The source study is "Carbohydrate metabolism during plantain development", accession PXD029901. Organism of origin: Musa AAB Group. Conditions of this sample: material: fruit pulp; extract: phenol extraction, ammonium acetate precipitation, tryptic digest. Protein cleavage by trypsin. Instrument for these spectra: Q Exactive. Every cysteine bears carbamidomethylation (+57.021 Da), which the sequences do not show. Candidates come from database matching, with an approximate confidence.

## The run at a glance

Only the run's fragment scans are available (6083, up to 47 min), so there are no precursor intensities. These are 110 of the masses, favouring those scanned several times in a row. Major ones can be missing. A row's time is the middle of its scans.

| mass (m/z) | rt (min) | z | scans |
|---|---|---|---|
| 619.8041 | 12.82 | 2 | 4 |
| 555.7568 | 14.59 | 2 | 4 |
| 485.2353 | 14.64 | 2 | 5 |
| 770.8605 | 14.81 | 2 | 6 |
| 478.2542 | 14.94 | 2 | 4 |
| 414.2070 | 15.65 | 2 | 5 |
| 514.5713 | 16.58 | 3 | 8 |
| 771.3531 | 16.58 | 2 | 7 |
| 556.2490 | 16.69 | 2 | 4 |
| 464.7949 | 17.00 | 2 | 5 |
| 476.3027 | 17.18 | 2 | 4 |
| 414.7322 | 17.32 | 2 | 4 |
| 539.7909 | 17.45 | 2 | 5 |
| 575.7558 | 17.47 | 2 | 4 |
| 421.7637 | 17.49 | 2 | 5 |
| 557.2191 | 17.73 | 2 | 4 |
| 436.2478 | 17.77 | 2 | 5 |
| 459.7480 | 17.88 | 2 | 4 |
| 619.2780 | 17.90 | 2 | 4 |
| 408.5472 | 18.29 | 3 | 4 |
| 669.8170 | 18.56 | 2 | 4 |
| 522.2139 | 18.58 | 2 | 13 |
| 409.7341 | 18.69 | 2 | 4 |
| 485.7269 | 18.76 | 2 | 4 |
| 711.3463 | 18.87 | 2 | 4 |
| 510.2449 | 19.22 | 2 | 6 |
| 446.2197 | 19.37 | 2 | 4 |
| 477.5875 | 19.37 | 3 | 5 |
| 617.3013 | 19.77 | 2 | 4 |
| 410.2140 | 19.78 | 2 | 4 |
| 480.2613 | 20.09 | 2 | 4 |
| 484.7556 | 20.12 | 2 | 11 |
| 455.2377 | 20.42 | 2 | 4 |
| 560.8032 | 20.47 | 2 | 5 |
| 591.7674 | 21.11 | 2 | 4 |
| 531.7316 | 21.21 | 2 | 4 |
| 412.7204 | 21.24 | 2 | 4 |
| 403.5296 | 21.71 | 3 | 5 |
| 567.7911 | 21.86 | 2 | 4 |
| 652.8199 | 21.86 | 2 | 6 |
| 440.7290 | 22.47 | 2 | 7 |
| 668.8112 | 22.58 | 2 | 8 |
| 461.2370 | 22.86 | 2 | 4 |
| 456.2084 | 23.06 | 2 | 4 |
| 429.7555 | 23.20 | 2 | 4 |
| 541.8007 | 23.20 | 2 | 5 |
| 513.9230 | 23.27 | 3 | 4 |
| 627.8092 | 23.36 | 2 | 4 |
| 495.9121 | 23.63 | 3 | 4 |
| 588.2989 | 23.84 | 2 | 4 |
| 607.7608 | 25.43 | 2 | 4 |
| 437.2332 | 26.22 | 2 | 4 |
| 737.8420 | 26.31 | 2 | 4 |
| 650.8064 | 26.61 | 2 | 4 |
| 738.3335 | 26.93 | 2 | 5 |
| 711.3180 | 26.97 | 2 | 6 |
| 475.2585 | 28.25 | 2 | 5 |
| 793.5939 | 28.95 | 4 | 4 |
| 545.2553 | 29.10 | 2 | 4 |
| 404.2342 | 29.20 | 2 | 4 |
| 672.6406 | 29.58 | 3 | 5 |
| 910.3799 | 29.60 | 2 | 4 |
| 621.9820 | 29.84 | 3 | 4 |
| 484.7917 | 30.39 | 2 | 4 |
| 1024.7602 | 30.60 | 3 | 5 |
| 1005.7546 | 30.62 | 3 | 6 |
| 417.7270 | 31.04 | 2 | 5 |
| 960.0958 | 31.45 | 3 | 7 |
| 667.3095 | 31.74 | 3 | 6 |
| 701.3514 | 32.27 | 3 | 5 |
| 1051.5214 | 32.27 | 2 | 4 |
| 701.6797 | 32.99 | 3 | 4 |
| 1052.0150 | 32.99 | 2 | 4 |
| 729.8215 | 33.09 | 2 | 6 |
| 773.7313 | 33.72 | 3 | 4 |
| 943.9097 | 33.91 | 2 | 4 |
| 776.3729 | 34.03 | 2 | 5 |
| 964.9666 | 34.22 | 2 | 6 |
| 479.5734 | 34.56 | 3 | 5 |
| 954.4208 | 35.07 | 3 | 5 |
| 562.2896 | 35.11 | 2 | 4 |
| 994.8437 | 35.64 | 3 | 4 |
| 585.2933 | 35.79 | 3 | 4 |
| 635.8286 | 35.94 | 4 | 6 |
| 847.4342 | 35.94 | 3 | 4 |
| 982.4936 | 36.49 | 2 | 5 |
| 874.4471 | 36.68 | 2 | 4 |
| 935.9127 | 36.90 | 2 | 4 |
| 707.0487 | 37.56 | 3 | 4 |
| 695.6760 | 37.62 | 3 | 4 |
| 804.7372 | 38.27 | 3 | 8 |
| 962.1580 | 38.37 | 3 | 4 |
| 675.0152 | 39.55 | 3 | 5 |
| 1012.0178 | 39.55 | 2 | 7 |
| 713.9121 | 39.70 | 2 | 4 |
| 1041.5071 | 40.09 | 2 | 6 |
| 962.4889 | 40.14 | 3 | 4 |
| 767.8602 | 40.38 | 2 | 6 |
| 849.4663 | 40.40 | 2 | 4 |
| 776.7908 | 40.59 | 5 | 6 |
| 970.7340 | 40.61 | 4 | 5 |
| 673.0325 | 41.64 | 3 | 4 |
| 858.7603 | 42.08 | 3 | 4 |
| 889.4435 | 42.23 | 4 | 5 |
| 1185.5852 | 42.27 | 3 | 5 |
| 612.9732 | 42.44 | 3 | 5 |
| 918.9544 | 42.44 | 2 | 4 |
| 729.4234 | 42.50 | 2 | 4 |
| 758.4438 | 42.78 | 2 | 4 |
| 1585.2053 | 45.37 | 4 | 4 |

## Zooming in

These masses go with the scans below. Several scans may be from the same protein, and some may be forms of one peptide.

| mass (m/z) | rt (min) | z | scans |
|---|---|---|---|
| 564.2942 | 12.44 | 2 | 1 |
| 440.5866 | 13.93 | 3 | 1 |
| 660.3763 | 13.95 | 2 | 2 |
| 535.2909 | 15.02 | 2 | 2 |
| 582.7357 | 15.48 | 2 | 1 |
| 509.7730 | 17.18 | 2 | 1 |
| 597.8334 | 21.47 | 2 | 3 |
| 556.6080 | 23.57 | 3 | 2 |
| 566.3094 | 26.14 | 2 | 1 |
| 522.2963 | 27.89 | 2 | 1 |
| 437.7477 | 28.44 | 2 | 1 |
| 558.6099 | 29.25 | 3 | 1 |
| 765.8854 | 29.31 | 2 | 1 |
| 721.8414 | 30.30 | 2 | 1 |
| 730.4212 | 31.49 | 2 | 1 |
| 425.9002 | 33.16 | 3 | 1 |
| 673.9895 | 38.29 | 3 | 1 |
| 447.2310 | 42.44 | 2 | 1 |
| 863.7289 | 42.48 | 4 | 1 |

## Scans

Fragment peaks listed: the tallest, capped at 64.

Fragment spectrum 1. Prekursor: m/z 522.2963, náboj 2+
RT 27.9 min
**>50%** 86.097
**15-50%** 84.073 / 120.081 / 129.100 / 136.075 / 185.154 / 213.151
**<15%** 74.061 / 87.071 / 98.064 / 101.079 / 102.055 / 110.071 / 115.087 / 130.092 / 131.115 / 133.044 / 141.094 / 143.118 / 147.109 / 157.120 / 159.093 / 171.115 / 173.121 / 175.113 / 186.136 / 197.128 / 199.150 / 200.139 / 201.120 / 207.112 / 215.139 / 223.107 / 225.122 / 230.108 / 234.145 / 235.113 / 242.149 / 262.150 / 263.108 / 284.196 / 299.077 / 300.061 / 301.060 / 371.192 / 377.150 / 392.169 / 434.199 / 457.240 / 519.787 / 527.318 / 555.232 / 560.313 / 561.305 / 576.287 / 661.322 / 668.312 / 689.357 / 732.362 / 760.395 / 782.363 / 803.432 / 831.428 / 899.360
Call: LGLAESAAGVR
Estimated probability: 70%
Protein: (wild Malaysian banana) hypothetical protein (GSMUA_63080.1, A0A804I0G0, Musa acuminata), if the peptide is right
Interpreted peaks: 560.313 is y(6)+, 689.357 is y(7)+, 760.395 is y(8)+, 171.115 is b(2)+, 284.196 is b(3)+, 457.240 is y(10)-NH3++, 143.118 is a(2)+, 242.149 is int(GLA), 371.192 is int(GLAE), 86.097 is imm L/I, 102.055 is imm E

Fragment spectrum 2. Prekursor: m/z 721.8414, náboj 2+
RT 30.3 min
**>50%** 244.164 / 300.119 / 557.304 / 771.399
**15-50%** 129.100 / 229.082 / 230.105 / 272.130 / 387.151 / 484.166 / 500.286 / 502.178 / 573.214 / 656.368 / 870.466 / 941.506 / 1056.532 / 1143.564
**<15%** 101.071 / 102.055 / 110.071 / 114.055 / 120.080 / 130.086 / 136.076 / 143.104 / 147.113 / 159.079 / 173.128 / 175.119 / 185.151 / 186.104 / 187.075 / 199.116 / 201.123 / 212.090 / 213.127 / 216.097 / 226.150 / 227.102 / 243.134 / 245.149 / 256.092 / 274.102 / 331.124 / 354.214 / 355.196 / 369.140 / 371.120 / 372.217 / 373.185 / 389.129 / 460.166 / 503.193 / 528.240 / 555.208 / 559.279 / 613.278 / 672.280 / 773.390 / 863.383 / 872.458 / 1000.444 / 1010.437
Call: [Acetyl]-ADASDAVDVGGAQPK
Estimated probability: 99%
Protein: (wild Malaysian banana) hypothetical protein (GSMUA_169340.1, A0A804JK07, Musa acuminata)
Interpreted peaks: 147.113 is y(1)+, 244.164 is y(2)+, 500.286 is y(5)+, 557.304 is y(6)+, 656.368 is y(7)+, 771.399 is y(8)+, 870.466 is y(9)+, 941.506 is y(10)+, 1056.532 is y(11)+, 1143.564 is y(12)+, 114.055 is b(1)+, 229.082 is b(2)+, 300.119 is b(3)+, 387.151 is b(4)+, 502.178 is b(5)+, 573.214 is b(6)+, 672.280 is b(7)+, 129.100 is y(1)-H2O+, 130.086 is y(1)-NH3+, 354.214 is y(3)-H2O+, 355.196 is y(3)-NH3+, 369.140 is b(4)-H2O+, 484.166 is b(5)-H2O+, 555.208 is b(6)-H2O+, 256.092 is int(DAS-H2O), 274.102 is int(DAS), 389.129 is int(DASD), 101.071 is imm Q

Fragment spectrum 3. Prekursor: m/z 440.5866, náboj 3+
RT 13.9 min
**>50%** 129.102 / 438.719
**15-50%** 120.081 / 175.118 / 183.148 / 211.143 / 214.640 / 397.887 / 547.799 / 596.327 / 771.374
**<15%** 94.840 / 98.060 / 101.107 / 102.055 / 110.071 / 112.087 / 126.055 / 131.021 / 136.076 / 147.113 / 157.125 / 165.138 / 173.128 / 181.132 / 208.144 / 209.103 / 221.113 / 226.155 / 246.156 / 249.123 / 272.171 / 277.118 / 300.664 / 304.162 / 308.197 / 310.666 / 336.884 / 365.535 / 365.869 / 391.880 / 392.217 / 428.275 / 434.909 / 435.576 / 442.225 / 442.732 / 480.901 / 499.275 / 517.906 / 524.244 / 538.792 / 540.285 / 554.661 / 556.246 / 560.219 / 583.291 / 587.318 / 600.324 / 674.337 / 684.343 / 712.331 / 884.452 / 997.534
Call: KPPLISKDHER
Estimated probability: 99%
Protein: (wild Malaysian banana) hypothetical protein (GSMUA_170250.1, A0A804JJK4, Musa acuminata)
Interpreted peaks: 175.118 is y(1)+, 304.162 is y(2)+, 221.113 is y(3)++, 556.246 is y(4)+, 684.343 is y(5)+, 771.374 is y(6)+, 884.452 is y(7)+, 442.732 is y(7)++, 997.534 is y(8)+, 499.275 is y(8)++, 547.799 is y(9)++, 365.535 is y(9)+++, 596.327 is y(10)++, 397.887 is y(10)+++, 226.155 is b(2)+, 538.792 is y(9)-H2O++, 587.318 is y(10)-H2O++, 208.144 is b(2)-H2O+, 101.107 is a(1)+, 434.909 is precursor-NH3+++, 308.197 is int(PPL), 102.055 is imm E, 110.071 is imm H, 112.087 is imm R-NH3, 365.869 is y(9)+++ isotope

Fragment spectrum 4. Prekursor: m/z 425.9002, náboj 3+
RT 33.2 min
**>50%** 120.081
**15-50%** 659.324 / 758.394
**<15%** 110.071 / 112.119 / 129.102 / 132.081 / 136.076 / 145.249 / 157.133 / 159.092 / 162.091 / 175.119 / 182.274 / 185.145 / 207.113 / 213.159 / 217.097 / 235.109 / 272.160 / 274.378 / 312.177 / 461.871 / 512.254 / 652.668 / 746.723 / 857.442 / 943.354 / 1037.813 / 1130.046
Call: FSALVVFAEHR
Estimated probability: 99%
Protein: (wild Malaysian banana) hypothetical protein (GSMUA_179630.1, A0A804JN81, Musa acuminata)
Interpreted peaks: 175.119 is y(1)+, 312.177 is y(2)+, 512.254 is y(4)+, 659.324 is y(5)+, 758.394 is y(6)+, 235.109 is b(2)+, 217.097 is b(2)-H2O+, 207.113 is a(2)+, 213.159 is int(LV), 272.160 is int(SAL), 110.071 is imm H, 120.081 is imm F

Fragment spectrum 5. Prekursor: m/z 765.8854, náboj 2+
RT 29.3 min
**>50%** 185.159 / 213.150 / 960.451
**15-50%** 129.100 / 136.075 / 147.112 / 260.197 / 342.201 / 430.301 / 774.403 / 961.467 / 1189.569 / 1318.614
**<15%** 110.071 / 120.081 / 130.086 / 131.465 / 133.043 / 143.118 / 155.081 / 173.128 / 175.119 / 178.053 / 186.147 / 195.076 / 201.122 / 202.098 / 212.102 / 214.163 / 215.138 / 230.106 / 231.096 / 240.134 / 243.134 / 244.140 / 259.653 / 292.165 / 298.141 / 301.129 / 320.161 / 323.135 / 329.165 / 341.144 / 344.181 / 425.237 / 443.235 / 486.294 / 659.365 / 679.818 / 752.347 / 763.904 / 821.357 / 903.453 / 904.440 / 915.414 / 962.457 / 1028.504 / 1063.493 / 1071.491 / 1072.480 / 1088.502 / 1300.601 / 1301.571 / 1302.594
Call: VLETQGEDNDGLLK
Estimated probability: 99%
Protein: (wild Malaysian banana) hypothetical protein (GSMUA_179630.1, A0A804JN81, Musa acuminata)
Interpreted peaks: 147.112 is y(1)+, 260.197 is y(2)+, 430.301 is y(4)+, 659.365 is y(6)+, 774.403 is y(7)+, 903.453 is y(8)+, 960.451 is y(9)+, 1088.502 is y(10)+, 1189.569 is y(11)+, 1318.614 is y(12)+, 342.201 is b(3)+, 129.100 is y(1)-H2O+, 130.086 is y(1)-NH3+, 1071.491 is y(10)-NH3+, 1300.601 is y(12)-H2O+, 1301.571 is y(12)-NH3+, 425.237 is b(4)-H2O+, 344.181 is int(LET)

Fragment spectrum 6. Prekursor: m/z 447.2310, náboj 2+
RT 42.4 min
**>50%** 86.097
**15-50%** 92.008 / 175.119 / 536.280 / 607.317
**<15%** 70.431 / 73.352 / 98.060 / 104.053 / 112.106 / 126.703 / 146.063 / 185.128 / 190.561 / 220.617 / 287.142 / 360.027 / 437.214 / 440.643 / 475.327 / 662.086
Call: [Acetyl]-MLAVFDR
Estimated probability: 99%
Protein: (wild Malaysian banana) hypothetical protein (GSMUA_186540.1, A0A804IIP8, Musa acuminata)
Interpreted peaks: 175.119 is y(1)+, 437.214 is y(3)+, 536.280 is y(4)+, 607.317 is y(5)+, 287.142 is b(2)+, 146.063 is a(1)+, 185.128 is int(LA), 86.097 is imm L/I, 104.053 is imm M

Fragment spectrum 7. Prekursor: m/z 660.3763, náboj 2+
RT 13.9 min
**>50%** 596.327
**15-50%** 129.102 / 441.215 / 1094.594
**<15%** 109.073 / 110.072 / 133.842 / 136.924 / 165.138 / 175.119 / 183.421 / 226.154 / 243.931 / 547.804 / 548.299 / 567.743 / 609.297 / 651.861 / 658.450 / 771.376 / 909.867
Same neutral mass as scan 3, at another charge and at about the same time. The peaks in common include that scan's b(2)+, y(1)+, y(6)+, y(9)++ and y(10)++.
Call: KPPLISKDHER
Estimated probability: 99%
Protein: (wild Malaysian banana) hypothetical protein (GSMUA_170250.1, A0A804JJK4, Musa acuminata)
Interpreted peaks: 175.119 is y(1)+, 441.215 is y(3)+, 771.376 is y(6)+, 1094.594 is y(9)+, 547.804 is y(9)++, 596.327 is y(10)++, 226.154 is b(2)+, 651.861 is precursor-NH3++, 110.072 is imm H

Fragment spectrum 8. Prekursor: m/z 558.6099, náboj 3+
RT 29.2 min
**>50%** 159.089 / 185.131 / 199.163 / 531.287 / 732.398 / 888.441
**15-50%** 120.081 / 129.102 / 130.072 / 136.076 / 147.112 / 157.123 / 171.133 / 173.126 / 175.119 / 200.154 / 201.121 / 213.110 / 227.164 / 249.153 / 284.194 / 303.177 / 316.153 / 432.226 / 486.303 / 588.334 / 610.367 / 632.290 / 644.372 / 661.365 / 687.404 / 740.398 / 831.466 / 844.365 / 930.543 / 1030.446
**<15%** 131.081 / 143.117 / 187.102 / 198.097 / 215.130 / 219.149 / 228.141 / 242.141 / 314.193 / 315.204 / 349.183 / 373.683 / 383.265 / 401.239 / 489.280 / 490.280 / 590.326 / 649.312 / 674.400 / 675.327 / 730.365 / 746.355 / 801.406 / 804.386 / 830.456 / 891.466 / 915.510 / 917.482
Call: ASTKEDPDWLVEQR
Estimated probability: 99%
Protein: (wild Malaysian banana) hypothetical protein (GSMUA_179630.1, A0A804JN81, Musa acuminata)
Interpreted peaks: 175.119 is y(1)+, 303.177 is y(2)+, 531.287 is y(4)+, 644.372 is y(5)+, 830.456 is y(6)+, 632.290 is b(6)+, 844.365 is b(8)+, 1030.446 is b(9)+, 131.081 is a(2)+, 159.089 is imm W
Probable second peptide in the scan: ALVVAAQLSSR, 2+, precursor 557.83. Ions: 284.194 is b(3)+, 349.183 is y(3)+, 383.265 is b(4)+, 590.326 is y(5)+, 661.365 is y(6)+, 732.398 is y(7)+, 831.466 is y(8)+

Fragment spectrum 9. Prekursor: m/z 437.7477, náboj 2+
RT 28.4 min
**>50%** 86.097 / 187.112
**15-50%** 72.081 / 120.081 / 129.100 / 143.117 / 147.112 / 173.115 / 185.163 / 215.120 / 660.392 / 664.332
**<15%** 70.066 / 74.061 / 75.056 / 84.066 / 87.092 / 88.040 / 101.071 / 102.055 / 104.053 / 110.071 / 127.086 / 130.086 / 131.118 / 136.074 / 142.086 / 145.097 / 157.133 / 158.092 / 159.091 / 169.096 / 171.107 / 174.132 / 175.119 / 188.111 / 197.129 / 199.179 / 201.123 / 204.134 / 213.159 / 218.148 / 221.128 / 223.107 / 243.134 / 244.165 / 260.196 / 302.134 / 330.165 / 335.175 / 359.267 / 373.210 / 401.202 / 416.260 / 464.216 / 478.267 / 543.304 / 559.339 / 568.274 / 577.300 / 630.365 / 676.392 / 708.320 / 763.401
Call: DVTAEVLK
Estimated probability: 60%
Protein: adenylate kinase (A0A804KX07, Musa acuminata), if the peptide is right
Interpreted peaks: 147.112 is y(1)+, 260.196 is y(2)+, 359.267 is y(3)+, 559.339 is y(5)+, 660.392 is y(6)+, 130.086 is y(1)-NH3+, 88.040 is a(1)+, 302.134 is int(TAE), 401.202 is int(VTAE), 72.081 is imm V, 74.061 is imm T, 86.097 is imm L/I, 102.055 is imm E

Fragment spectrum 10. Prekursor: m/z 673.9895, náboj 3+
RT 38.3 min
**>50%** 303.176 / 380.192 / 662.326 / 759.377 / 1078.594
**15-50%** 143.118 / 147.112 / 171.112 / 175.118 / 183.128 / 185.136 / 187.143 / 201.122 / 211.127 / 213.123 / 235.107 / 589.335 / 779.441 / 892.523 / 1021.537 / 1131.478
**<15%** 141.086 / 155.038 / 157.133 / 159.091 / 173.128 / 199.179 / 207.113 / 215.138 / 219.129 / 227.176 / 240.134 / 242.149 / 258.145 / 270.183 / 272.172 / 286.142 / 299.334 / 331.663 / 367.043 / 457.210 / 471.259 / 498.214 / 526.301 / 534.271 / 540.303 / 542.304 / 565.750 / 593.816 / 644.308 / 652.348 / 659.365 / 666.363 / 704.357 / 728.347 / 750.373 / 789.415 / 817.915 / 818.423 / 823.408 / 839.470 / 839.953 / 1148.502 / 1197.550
Call: QSLDHFSFADLPPFDQR
Estimated probability: 90%
Protein: (wild Malaysian banana) hypothetical protein (GSMUA_179630.1, A0A804JN81, Musa acuminata)
Interpreted peaks: 175.118 is y(1)+, 303.176 is y(2)+, 662.326 is y(5)+, 331.663 is y(5)++, 759.377 is y(6)+, 380.192 is y(6)++, 728.347 is b(6)+, 1148.502 is b(10)+, 644.308 is y(5)-H2O+, 1131.478 is b(10)-NH3+, 565.750 is b(10)-H2O++, 457.210 is int(PPFD)

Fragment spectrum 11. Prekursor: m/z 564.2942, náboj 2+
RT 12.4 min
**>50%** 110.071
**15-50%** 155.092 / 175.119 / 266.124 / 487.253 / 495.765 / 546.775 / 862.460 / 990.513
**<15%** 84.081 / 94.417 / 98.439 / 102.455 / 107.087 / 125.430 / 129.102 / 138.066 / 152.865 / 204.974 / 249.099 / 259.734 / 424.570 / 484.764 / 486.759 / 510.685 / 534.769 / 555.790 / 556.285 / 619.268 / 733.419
Call: HQESLKTER
Estimated probability: 99%
Protein: (wild Malaysian banana) hypothetical protein (GSMUA_72710.1, A0A804I401, Musa acuminata)
Interpreted peaks: 175.119 is y(1)+, 733.419 is y(6)+, 862.460 is y(7)+, 990.513 is y(8)+, 495.765 is y(8)++, 266.124 is b(2)+, 486.759 is y(8)-H2O++, 487.253 is y(8)-NH3++, 249.099 is b(2)-NH3+, 84.081 is imm K-NH3, 110.071 is imm H

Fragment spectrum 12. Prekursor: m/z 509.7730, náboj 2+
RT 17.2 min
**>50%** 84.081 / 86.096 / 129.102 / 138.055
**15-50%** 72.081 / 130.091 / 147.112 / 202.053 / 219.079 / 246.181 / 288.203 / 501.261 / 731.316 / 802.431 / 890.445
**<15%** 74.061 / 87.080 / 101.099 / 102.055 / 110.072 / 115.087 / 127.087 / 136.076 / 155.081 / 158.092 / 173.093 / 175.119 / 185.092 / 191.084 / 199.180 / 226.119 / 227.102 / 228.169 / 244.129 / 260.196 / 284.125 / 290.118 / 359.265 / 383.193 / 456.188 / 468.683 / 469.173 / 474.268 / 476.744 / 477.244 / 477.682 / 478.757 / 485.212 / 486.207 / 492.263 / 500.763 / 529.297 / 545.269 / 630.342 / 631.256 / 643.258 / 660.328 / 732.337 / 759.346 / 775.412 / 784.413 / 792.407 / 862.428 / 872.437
Call: KDDTAEVLK
Estimated probability: 98%
Protein: adenylate kinase (A0A804KX07, Musa acuminata)
Interpreted peaks: 147.112 is y(1)+, 260.196 is y(2)+, 359.265 is y(3)+, 775.412 is y(7)+, 890.445 is y(8)+, 244.129 is b(2)+, 759.346 is b(7)+, 872.437 is b(8)+, 129.102 is y(1)-H2O+, 226.119 is b(2)-H2O+, 227.102 is b(2)-NH3+, 643.258 is b(6)-NH3+, 500.763 is precursor-H2O++, 501.261 is precursor-NH3++, 72.081 is imm V, 74.061 is imm T, 84.081 is imm K-NH3, 86.096 is imm L/I, 102.055 is imm E
Probable second peptide in the scan: AM[Oxidation]ATTPADVK, 2+, precursor 510.76. Ions: 219.079 is b(2)+, 246.181 is y(2)+, 290.118 is b(3)+, 529.297 is y(5)+, 630.342 is y(6)+, 802.431 is y(8)+

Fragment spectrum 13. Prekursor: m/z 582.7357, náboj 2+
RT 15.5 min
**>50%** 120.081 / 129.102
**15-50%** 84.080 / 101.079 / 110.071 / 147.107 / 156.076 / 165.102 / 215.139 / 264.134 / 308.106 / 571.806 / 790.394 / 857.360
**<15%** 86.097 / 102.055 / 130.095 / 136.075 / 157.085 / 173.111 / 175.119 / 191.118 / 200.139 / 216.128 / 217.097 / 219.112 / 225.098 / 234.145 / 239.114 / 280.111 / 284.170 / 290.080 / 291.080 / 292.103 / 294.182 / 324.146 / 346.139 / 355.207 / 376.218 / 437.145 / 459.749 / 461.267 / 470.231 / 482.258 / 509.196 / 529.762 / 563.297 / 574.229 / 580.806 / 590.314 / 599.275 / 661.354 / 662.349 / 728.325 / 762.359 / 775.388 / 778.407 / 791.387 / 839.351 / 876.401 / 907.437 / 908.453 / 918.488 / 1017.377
Call: FCEEEDAKH
Estimated probability: 99%
Protein: Glycine cleavage system H protein (GSMUA_193730.1, A0A804IFX9, Musa acuminata)
Interpreted peaks: 156.076 is y(1)+, 284.170 is y(2)+, 355.207 is y(3)+, 470.231 is y(4)+, 599.275 is y(5)+, 728.325 is y(6)+, 857.360 is y(7)+, 1017.377 is y(8)+, 509.196 is y(8)++, 308.106 is b(2)+, 437.145 is b(3)+, 839.351 is y(7)-H2O+, 280.111 is a(2)+, 574.229 is precursor-NH3++, 84.080 is imm K-NH3, 102.055 is imm E, 110.071 is imm H, 120.081 is imm F

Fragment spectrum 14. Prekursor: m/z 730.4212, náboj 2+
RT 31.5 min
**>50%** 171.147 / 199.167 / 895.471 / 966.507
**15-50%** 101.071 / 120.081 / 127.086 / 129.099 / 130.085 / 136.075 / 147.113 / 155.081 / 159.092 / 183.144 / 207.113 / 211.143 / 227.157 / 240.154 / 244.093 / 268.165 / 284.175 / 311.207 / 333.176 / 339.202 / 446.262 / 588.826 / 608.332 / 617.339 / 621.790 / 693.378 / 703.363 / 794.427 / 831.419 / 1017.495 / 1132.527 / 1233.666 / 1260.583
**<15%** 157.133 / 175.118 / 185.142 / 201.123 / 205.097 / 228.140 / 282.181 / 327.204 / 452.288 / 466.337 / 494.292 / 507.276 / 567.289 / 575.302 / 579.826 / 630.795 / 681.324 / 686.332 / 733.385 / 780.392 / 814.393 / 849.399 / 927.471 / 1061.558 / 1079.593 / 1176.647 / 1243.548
Call: LLGPLATTSVTTSAK
Estimated probability: 99%
Protein: (wild Malaysian banana) hypothetical protein (GSMUA_132810.1, A0A804IU97, Musa acuminata)
Interpreted peaks: 147.113 is y(1)+, 507.276 is y(5)+, 693.378 is y(7)+, 794.427 is y(8)+, 895.471 is y(9)+, 966.507 is y(10)+, 1079.593 is y(11)+, 1176.647 is y(12)+, 588.826 is y(12)++, 1233.666 is y(13)+, 617.339 is y(13)++, 130.085 is y(1)-NH3+, 201.123 is y(2)-NH3+, 579.826 is y(12)-H2O++, 608.332 is y(13)-H2O++, 268.165 is int(LGP), 282.181 is int(PLA), 339.202 is int(GPLA)

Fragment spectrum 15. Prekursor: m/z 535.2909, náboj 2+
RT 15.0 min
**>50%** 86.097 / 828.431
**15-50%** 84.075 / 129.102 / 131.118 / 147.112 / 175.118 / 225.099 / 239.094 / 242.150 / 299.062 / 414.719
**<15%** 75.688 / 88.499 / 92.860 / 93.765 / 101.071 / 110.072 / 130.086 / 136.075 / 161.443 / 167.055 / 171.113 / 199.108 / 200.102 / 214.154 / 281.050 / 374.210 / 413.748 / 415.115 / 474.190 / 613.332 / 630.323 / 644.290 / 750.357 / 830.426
Call: LQPTQQQAR
Estimated probability: 85%
Protein: a variant or close relative of (wild Malaysian banana) hypothetical protein (GSMUA_170250.1, A0A804JJK4, Musa acuminata)
Interpreted peaks: 175.118 is y(1)+, 374.210 is y(3)+, 630.323 is y(5)+, 828.431 is y(7)+, 414.719 is y(7)++, 242.150 is b(2)+, 214.154 is a(2)+, 171.113 is int(PT-CO), 199.108 is int(PT), 200.102 is int(QA), 86.097 is imm L/I, 101.071 is imm Q

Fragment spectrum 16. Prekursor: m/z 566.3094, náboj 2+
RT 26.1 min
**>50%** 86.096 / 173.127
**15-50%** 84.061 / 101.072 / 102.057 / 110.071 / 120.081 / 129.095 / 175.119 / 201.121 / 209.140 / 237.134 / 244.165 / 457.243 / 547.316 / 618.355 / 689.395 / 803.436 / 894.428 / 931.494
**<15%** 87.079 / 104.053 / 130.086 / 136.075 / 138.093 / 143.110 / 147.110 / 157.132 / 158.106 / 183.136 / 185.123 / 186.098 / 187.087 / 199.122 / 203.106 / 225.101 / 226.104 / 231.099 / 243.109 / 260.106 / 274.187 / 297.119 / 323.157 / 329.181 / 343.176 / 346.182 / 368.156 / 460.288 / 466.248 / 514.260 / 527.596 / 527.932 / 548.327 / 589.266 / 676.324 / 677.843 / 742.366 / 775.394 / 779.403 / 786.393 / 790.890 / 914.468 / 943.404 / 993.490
Call: SIQNAASSVVR
Estimated probability: 99%
Protein: (wild Malaysian banana) hypothetical protein (GSMUA_132810.1, A0A804IU97, Musa acuminata)
Interpreted peaks: 175.119 is y(1)+, 274.187 is y(2)+, 460.288 is y(4)+, 547.316 is y(5)+, 618.355 is y(6)+, 689.395 is y(7)+, 803.436 is y(8)+, 931.494 is y(9)+, 466.248 is y(9)++, 201.121 is b(2)+, 329.181 is b(3)+, 514.260 is b(5)+, 914.468 is y(9)-NH3+, 457.243 is y(9)-H2O++, 173.127 is a(2)+, 243.109 is int(QN), 86.096 is imm L/I, 101.072 is imm Q

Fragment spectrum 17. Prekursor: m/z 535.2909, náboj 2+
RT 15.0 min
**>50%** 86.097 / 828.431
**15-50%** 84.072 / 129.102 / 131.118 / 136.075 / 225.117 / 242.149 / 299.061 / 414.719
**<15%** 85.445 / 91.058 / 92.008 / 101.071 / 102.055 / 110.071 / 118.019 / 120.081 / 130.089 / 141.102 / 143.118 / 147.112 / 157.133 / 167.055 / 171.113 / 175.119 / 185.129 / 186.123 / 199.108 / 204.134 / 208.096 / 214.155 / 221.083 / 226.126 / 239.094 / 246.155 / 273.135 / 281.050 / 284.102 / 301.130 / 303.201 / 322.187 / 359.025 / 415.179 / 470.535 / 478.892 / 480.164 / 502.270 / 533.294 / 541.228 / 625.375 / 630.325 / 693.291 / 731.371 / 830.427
Same precursor as scan 15 and at about the same time. Recurring here: that scan's b(2)+, y(1)+, y(5)+, y(7)+ and y(7)++.
Call: LQPTQQQAR
Estimated probability: 99%
Protein: a variant or close relative of (wild Malaysian banana) hypothetical protein (GSMUA_170250.1, A0A804JJK4, Musa acuminata)
Interpreted peaks: 175.119 is y(1)+, 246.155 is y(2)+, 502.270 is y(4)+, 630.325 is y(5)+, 731.371 is y(6)+, 828.431 is y(7)+, 414.719 is y(7)++, 242.149 is b(2)+, 214.155 is a(2)+, 171.113 is int(PT-CO), 199.108 is int(PT), 86.097 is imm L/I, 101.071 is imm Q

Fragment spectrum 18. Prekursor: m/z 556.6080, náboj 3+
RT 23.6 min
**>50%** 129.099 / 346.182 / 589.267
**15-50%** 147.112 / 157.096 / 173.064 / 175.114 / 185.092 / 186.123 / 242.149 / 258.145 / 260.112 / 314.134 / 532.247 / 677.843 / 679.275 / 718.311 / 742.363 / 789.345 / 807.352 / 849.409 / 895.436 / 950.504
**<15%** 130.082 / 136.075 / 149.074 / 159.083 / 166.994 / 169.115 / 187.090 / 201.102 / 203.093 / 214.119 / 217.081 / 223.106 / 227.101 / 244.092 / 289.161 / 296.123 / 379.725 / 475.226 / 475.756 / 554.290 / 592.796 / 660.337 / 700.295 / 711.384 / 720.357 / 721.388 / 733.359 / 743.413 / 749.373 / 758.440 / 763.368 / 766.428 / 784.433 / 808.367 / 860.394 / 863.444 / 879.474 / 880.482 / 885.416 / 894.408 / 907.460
Call: SPEGLRAPAAEGGEGGGR
Estimated probability: 99%
Protein: (wild Malaysian banana) hypothetical protein (GSMUA_186540.1, A0A804IIP8, Musa acuminata)
Interpreted peaks: 289.161 is y(3)+, 346.182 is y(4)+, 475.226 is y(5)+, 532.247 is y(6)+, 589.267 is y(7)+, 718.311 is y(8)+, 789.345 is y(9)+, 860.394 is y(10)+, 592.796 is y(13)++, 677.843 is y(15)++, 742.363 is y(16)++, 185.092 is b(2)+, 314.134 is b(3)+, 711.384 is b(7)+, 879.474 is b(9)+, 950.504 is b(10)+, 475.756 is b(10)++, 700.295 is y(8)-H2O+, 733.359 is y(16)-H2O++, 296.123 is b(3)-H2O+, 157.096 is a(2)+, 227.101 is int(PE), 244.092 is int(EGG), 880.482 is b(9)+ isotope

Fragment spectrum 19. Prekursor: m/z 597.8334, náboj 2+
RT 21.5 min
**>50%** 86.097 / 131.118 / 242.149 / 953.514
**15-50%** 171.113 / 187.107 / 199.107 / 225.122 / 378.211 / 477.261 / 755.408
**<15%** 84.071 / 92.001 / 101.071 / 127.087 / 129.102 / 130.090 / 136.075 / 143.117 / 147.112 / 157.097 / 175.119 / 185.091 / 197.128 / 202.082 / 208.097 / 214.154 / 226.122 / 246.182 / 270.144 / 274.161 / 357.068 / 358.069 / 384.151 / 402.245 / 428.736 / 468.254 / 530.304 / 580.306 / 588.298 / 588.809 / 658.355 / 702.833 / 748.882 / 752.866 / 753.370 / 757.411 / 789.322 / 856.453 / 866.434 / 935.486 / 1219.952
Call: LQPTPQQQVR
Estimated probability: 99%
Protein: (wild Malaysian banana) hypothetical protein (GSMUA_170250.1, A0A804JJK4, Musa acuminata)
Interpreted peaks: 175.119 is y(1)+, 402.245 is y(3)+, 530.304 is y(4)+, 658.355 is y(5)+, 755.408 is y(6)+, 378.211 is y(6)++, 428.736 is y(7)++, 953.514 is y(8)+, 477.261 is y(8)++, 242.149 is b(2)+, 468.254 is y(8)-H2O++, 225.122 is b(2)-NH3+, 214.154 is a(2)+, 171.113 is int(PT-CO), 199.107 is int(PT), 86.097 is imm L/I, 101.071 is imm Q

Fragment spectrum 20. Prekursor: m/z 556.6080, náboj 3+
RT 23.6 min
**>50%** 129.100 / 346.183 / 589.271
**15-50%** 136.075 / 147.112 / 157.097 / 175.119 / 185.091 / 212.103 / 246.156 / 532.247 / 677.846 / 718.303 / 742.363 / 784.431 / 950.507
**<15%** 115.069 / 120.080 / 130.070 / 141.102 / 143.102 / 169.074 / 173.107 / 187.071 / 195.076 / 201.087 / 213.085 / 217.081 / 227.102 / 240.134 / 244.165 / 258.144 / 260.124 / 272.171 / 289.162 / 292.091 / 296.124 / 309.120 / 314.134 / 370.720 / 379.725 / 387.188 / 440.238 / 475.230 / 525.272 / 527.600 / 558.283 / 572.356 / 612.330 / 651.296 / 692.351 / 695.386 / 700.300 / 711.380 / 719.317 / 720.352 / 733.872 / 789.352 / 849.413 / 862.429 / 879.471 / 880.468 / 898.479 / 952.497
The same precursor as scan 18 and at about the same time. Recurring here: scan 18's y(4)+, y(5)+, y(6)+, y(7)+, y(8)+, y(9)+, y(15)++ and y(16)++.
Call: SPEGLRAPAAEGGEGGGR
Estimated probability: 99%
Protein: (wild Malaysian banana) hypothetical protein (GSMUA_186540.1, A0A804IIP8, Musa acuminata)
Interpreted peaks: 175.119 is y(1)+, 289.162 is y(3)+, 346.183 is y(4)+, 475.230 is y(5)+, 532.247 is y(6)+, 589.271 is y(7)+, 718.303 is y(8)+, 789.352 is y(9)+, 677.846 is y(15)++, 742.363 is y(16)++, 527.600 is y(17)+++, 185.091 is b(2)+, 314.134 is b(3)+, 711.380 is b(7)+, 879.471 is b(9)+, 440.238 is b(9)++, 950.507 is b(10)+, 700.300 is y(8)-H2O+, 296.124 is b(3)-H2O+, 862.429 is b(9)-NH3+, 157.097 is a(2)+, 187.071 is int(EG), 201.087 is int(AE), 227.102 is int(PE), 240.134 is int(APA), 880.468 is b(9)+ isotope

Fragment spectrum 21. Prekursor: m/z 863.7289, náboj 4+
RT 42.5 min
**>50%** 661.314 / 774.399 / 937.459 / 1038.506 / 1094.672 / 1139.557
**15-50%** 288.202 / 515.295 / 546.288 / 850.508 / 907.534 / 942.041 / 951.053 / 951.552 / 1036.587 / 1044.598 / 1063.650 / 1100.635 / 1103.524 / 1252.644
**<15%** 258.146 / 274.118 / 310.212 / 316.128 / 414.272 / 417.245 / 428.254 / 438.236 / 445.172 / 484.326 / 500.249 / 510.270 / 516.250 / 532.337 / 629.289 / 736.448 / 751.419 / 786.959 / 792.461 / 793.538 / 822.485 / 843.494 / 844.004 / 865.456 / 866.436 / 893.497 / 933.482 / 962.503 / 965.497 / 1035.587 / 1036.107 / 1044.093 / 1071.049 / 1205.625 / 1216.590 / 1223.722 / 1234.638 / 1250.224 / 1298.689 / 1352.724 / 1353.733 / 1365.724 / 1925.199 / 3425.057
Call: TISGRPPLKIPINNALQSWLLTTYLDEELR
Estimated probability: 99%
Protein: (wild Malaysian banana) hypothetical protein (GSMUA_132810.1, A0A804IU97, Musa acuminata)
Interpreted peaks: 288.202 is y(2)+, 417.245 is y(3)+, 546.288 is y(4)+, 661.314 is y(5)+, 774.399 is y(6)+, 937.459 is y(7)+, 1038.506 is y(8)+, 1139.557 is y(9)+, 1252.644 is y(10)+, 1365.724 is y(11)+, 515.295 is b(5)+, 258.146 is b(5)++, 822.485 is b(8)+, 1063.650 is b(10)+, 532.337 is b(10)++, 786.959 is b(15)++, 843.494 is b(16)++, 907.534 is b(17)++, 951.053 is b(18)++, 1044.093 is b(19)++, 1100.635 is b(20)++, 893.497 is b(24)+++, 1234.638 is y(10)-H2O+, 942.041 is b(18)-H2O++, 1035.587 is b(19)-NH3++, 274.118 is int(SW), 510.270 is int(PINNA), 951.552 is b(18)++ isotope

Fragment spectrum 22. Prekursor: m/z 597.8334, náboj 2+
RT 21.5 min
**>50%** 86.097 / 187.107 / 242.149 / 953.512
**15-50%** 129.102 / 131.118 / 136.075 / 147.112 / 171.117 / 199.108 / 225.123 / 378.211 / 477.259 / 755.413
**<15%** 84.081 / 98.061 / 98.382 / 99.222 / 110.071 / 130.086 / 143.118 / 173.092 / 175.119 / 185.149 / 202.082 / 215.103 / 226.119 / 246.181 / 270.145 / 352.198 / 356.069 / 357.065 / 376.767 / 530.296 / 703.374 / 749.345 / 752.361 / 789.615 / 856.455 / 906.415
The same precursor as scan 19 and at about the same time. The peaks in common include scan 19's b(2)+, y(1)+, y(4)+, y(6)+, y(6)++, y(8)+ and y(8)++.
Call: LQPTPQQQVR
Estimated probability: 99%
Protein: (wild Malaysian banana) hypothetical protein (GSMUA_170250.1, A0A804JJK4, Musa acuminata)
Interpreted peaks: 175.119 is y(1)+, 530.296 is y(4)+, 755.413 is y(6)+, 378.211 is y(6)++, 856.455 is y(7)+, 953.512 is y(8)+, 477.259 is y(8)++, 242.149 is b(2)+, 225.123 is b(2)-NH3+, 199.108 is int(PT), 226.119 is int(QP), 86.097 is imm L/I

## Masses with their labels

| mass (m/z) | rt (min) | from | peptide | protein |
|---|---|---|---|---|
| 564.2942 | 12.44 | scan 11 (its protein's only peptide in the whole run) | HQESLKTER | (wild Malaysian banana) hypothetical protein (A0A804I401) (rests on one peptide) |
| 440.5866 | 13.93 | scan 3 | KPPLISKDHER | (wild Malaysian banana) hypothetical protein (A0A804JJK4) |
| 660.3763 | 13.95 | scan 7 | KPPLISKDHER | (wild Malaysian banana) hypothetical protein (A0A804JJK4) |
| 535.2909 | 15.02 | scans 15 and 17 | LQPTQQQAR | a variant or close relative of (wild Malaysian banana) hypothetical protein (A0A804JJK4) |
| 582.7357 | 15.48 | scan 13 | FCEEEDAKH | Glycine cleavage system H protein (A0A804IFX9) |
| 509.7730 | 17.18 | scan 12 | KDDTAEVLK | adenylate kinase (A0A804KX07) |
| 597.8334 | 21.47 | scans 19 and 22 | LQPTPQQQVR | (wild Malaysian banana) hypothetical protein (A0A804JJK4) |
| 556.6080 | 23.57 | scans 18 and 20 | SPEGLRAPAAEGGEGGGR | (wild Malaysian banana) hypothetical protein (A0A804IIP8) |
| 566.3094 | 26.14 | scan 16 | SIQNAASSVVR | (wild Malaysian banana) hypothetical protein (A0A804IU97) |
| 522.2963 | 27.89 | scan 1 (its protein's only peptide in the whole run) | LGLAESAAGVR (uncertain) | (wild Malaysian banana) hypothetical protein (A0A804I0G0), if the peptide is right (rests on one peptide) |
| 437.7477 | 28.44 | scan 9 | DVTAEVLK (uncertain) | adenylate kinase (A0A804KX07), if the peptide is right |
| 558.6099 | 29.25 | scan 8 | ASTKEDPDWLVEQR | (wild Malaysian banana) hypothetical protein (A0A804JN81) |
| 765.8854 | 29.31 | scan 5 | VLETQGEDNDGLLK | (wild Malaysian banana) hypothetical protein (A0A804JN81) |
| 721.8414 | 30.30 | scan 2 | [Acetyl]-ADASDAVDVGGAQPK | (wild Malaysian banana) hypothetical protein (A0A804JK07) |
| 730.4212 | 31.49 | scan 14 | LLGPLATTSVTTSAK | (wild Malaysian banana) hypothetical protein (A0A804IU97) |
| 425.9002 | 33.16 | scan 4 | FSALVVFAEHR | (wild Malaysian banana) hypothetical protein (A0A804JN81) |
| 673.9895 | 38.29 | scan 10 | QSLDHFSFADLPPFDQR | (wild Malaysian banana) hypothetical protein (A0A804JN81) |
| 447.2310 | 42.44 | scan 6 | [Acetyl]-MLAVFDR | (wild Malaysian banana) hypothetical protein (A0A804IIP8) |
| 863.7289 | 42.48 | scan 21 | TISGRPPLKIPINNALQSWLLTTYLDEELR | (wild Malaysian banana) hypothetical protein (A0A804IU97) |

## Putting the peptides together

- Scans 3, 7, 15, 17, 19 and 22: 3 peptides of (wild Malaysian banana) hypothetical protein (GSMUA_170250.1, A0A804JJK4, Musa acuminata) or of its close relatives.
- Scans 4, 5, 8 and 10: 4 peptides of (wild Malaysian banana) hypothetical protein (GSMUA_179630.1, A0A804JN81, Musa acuminata). These scans cover residues 54-70, 113-123, 244-257 and 463-476 of its 500 residues.
- Scans 6, 18 and 20: 2 peptides of (wild Malaysian banana) hypothetical protein (GSMUA_186540.1, A0A804IIP8, Musa acuminata). These scans cover residues 1-7 and 12-29 of its 247 residues.
- Scans 14, 16 and 21: 3 peptides of (wild Malaysian banana) hypothetical protein (GSMUA_132810.1, A0A804IU97, Musa acuminata). These scans cover residues 189-203 and 254-294 of its 312 residues.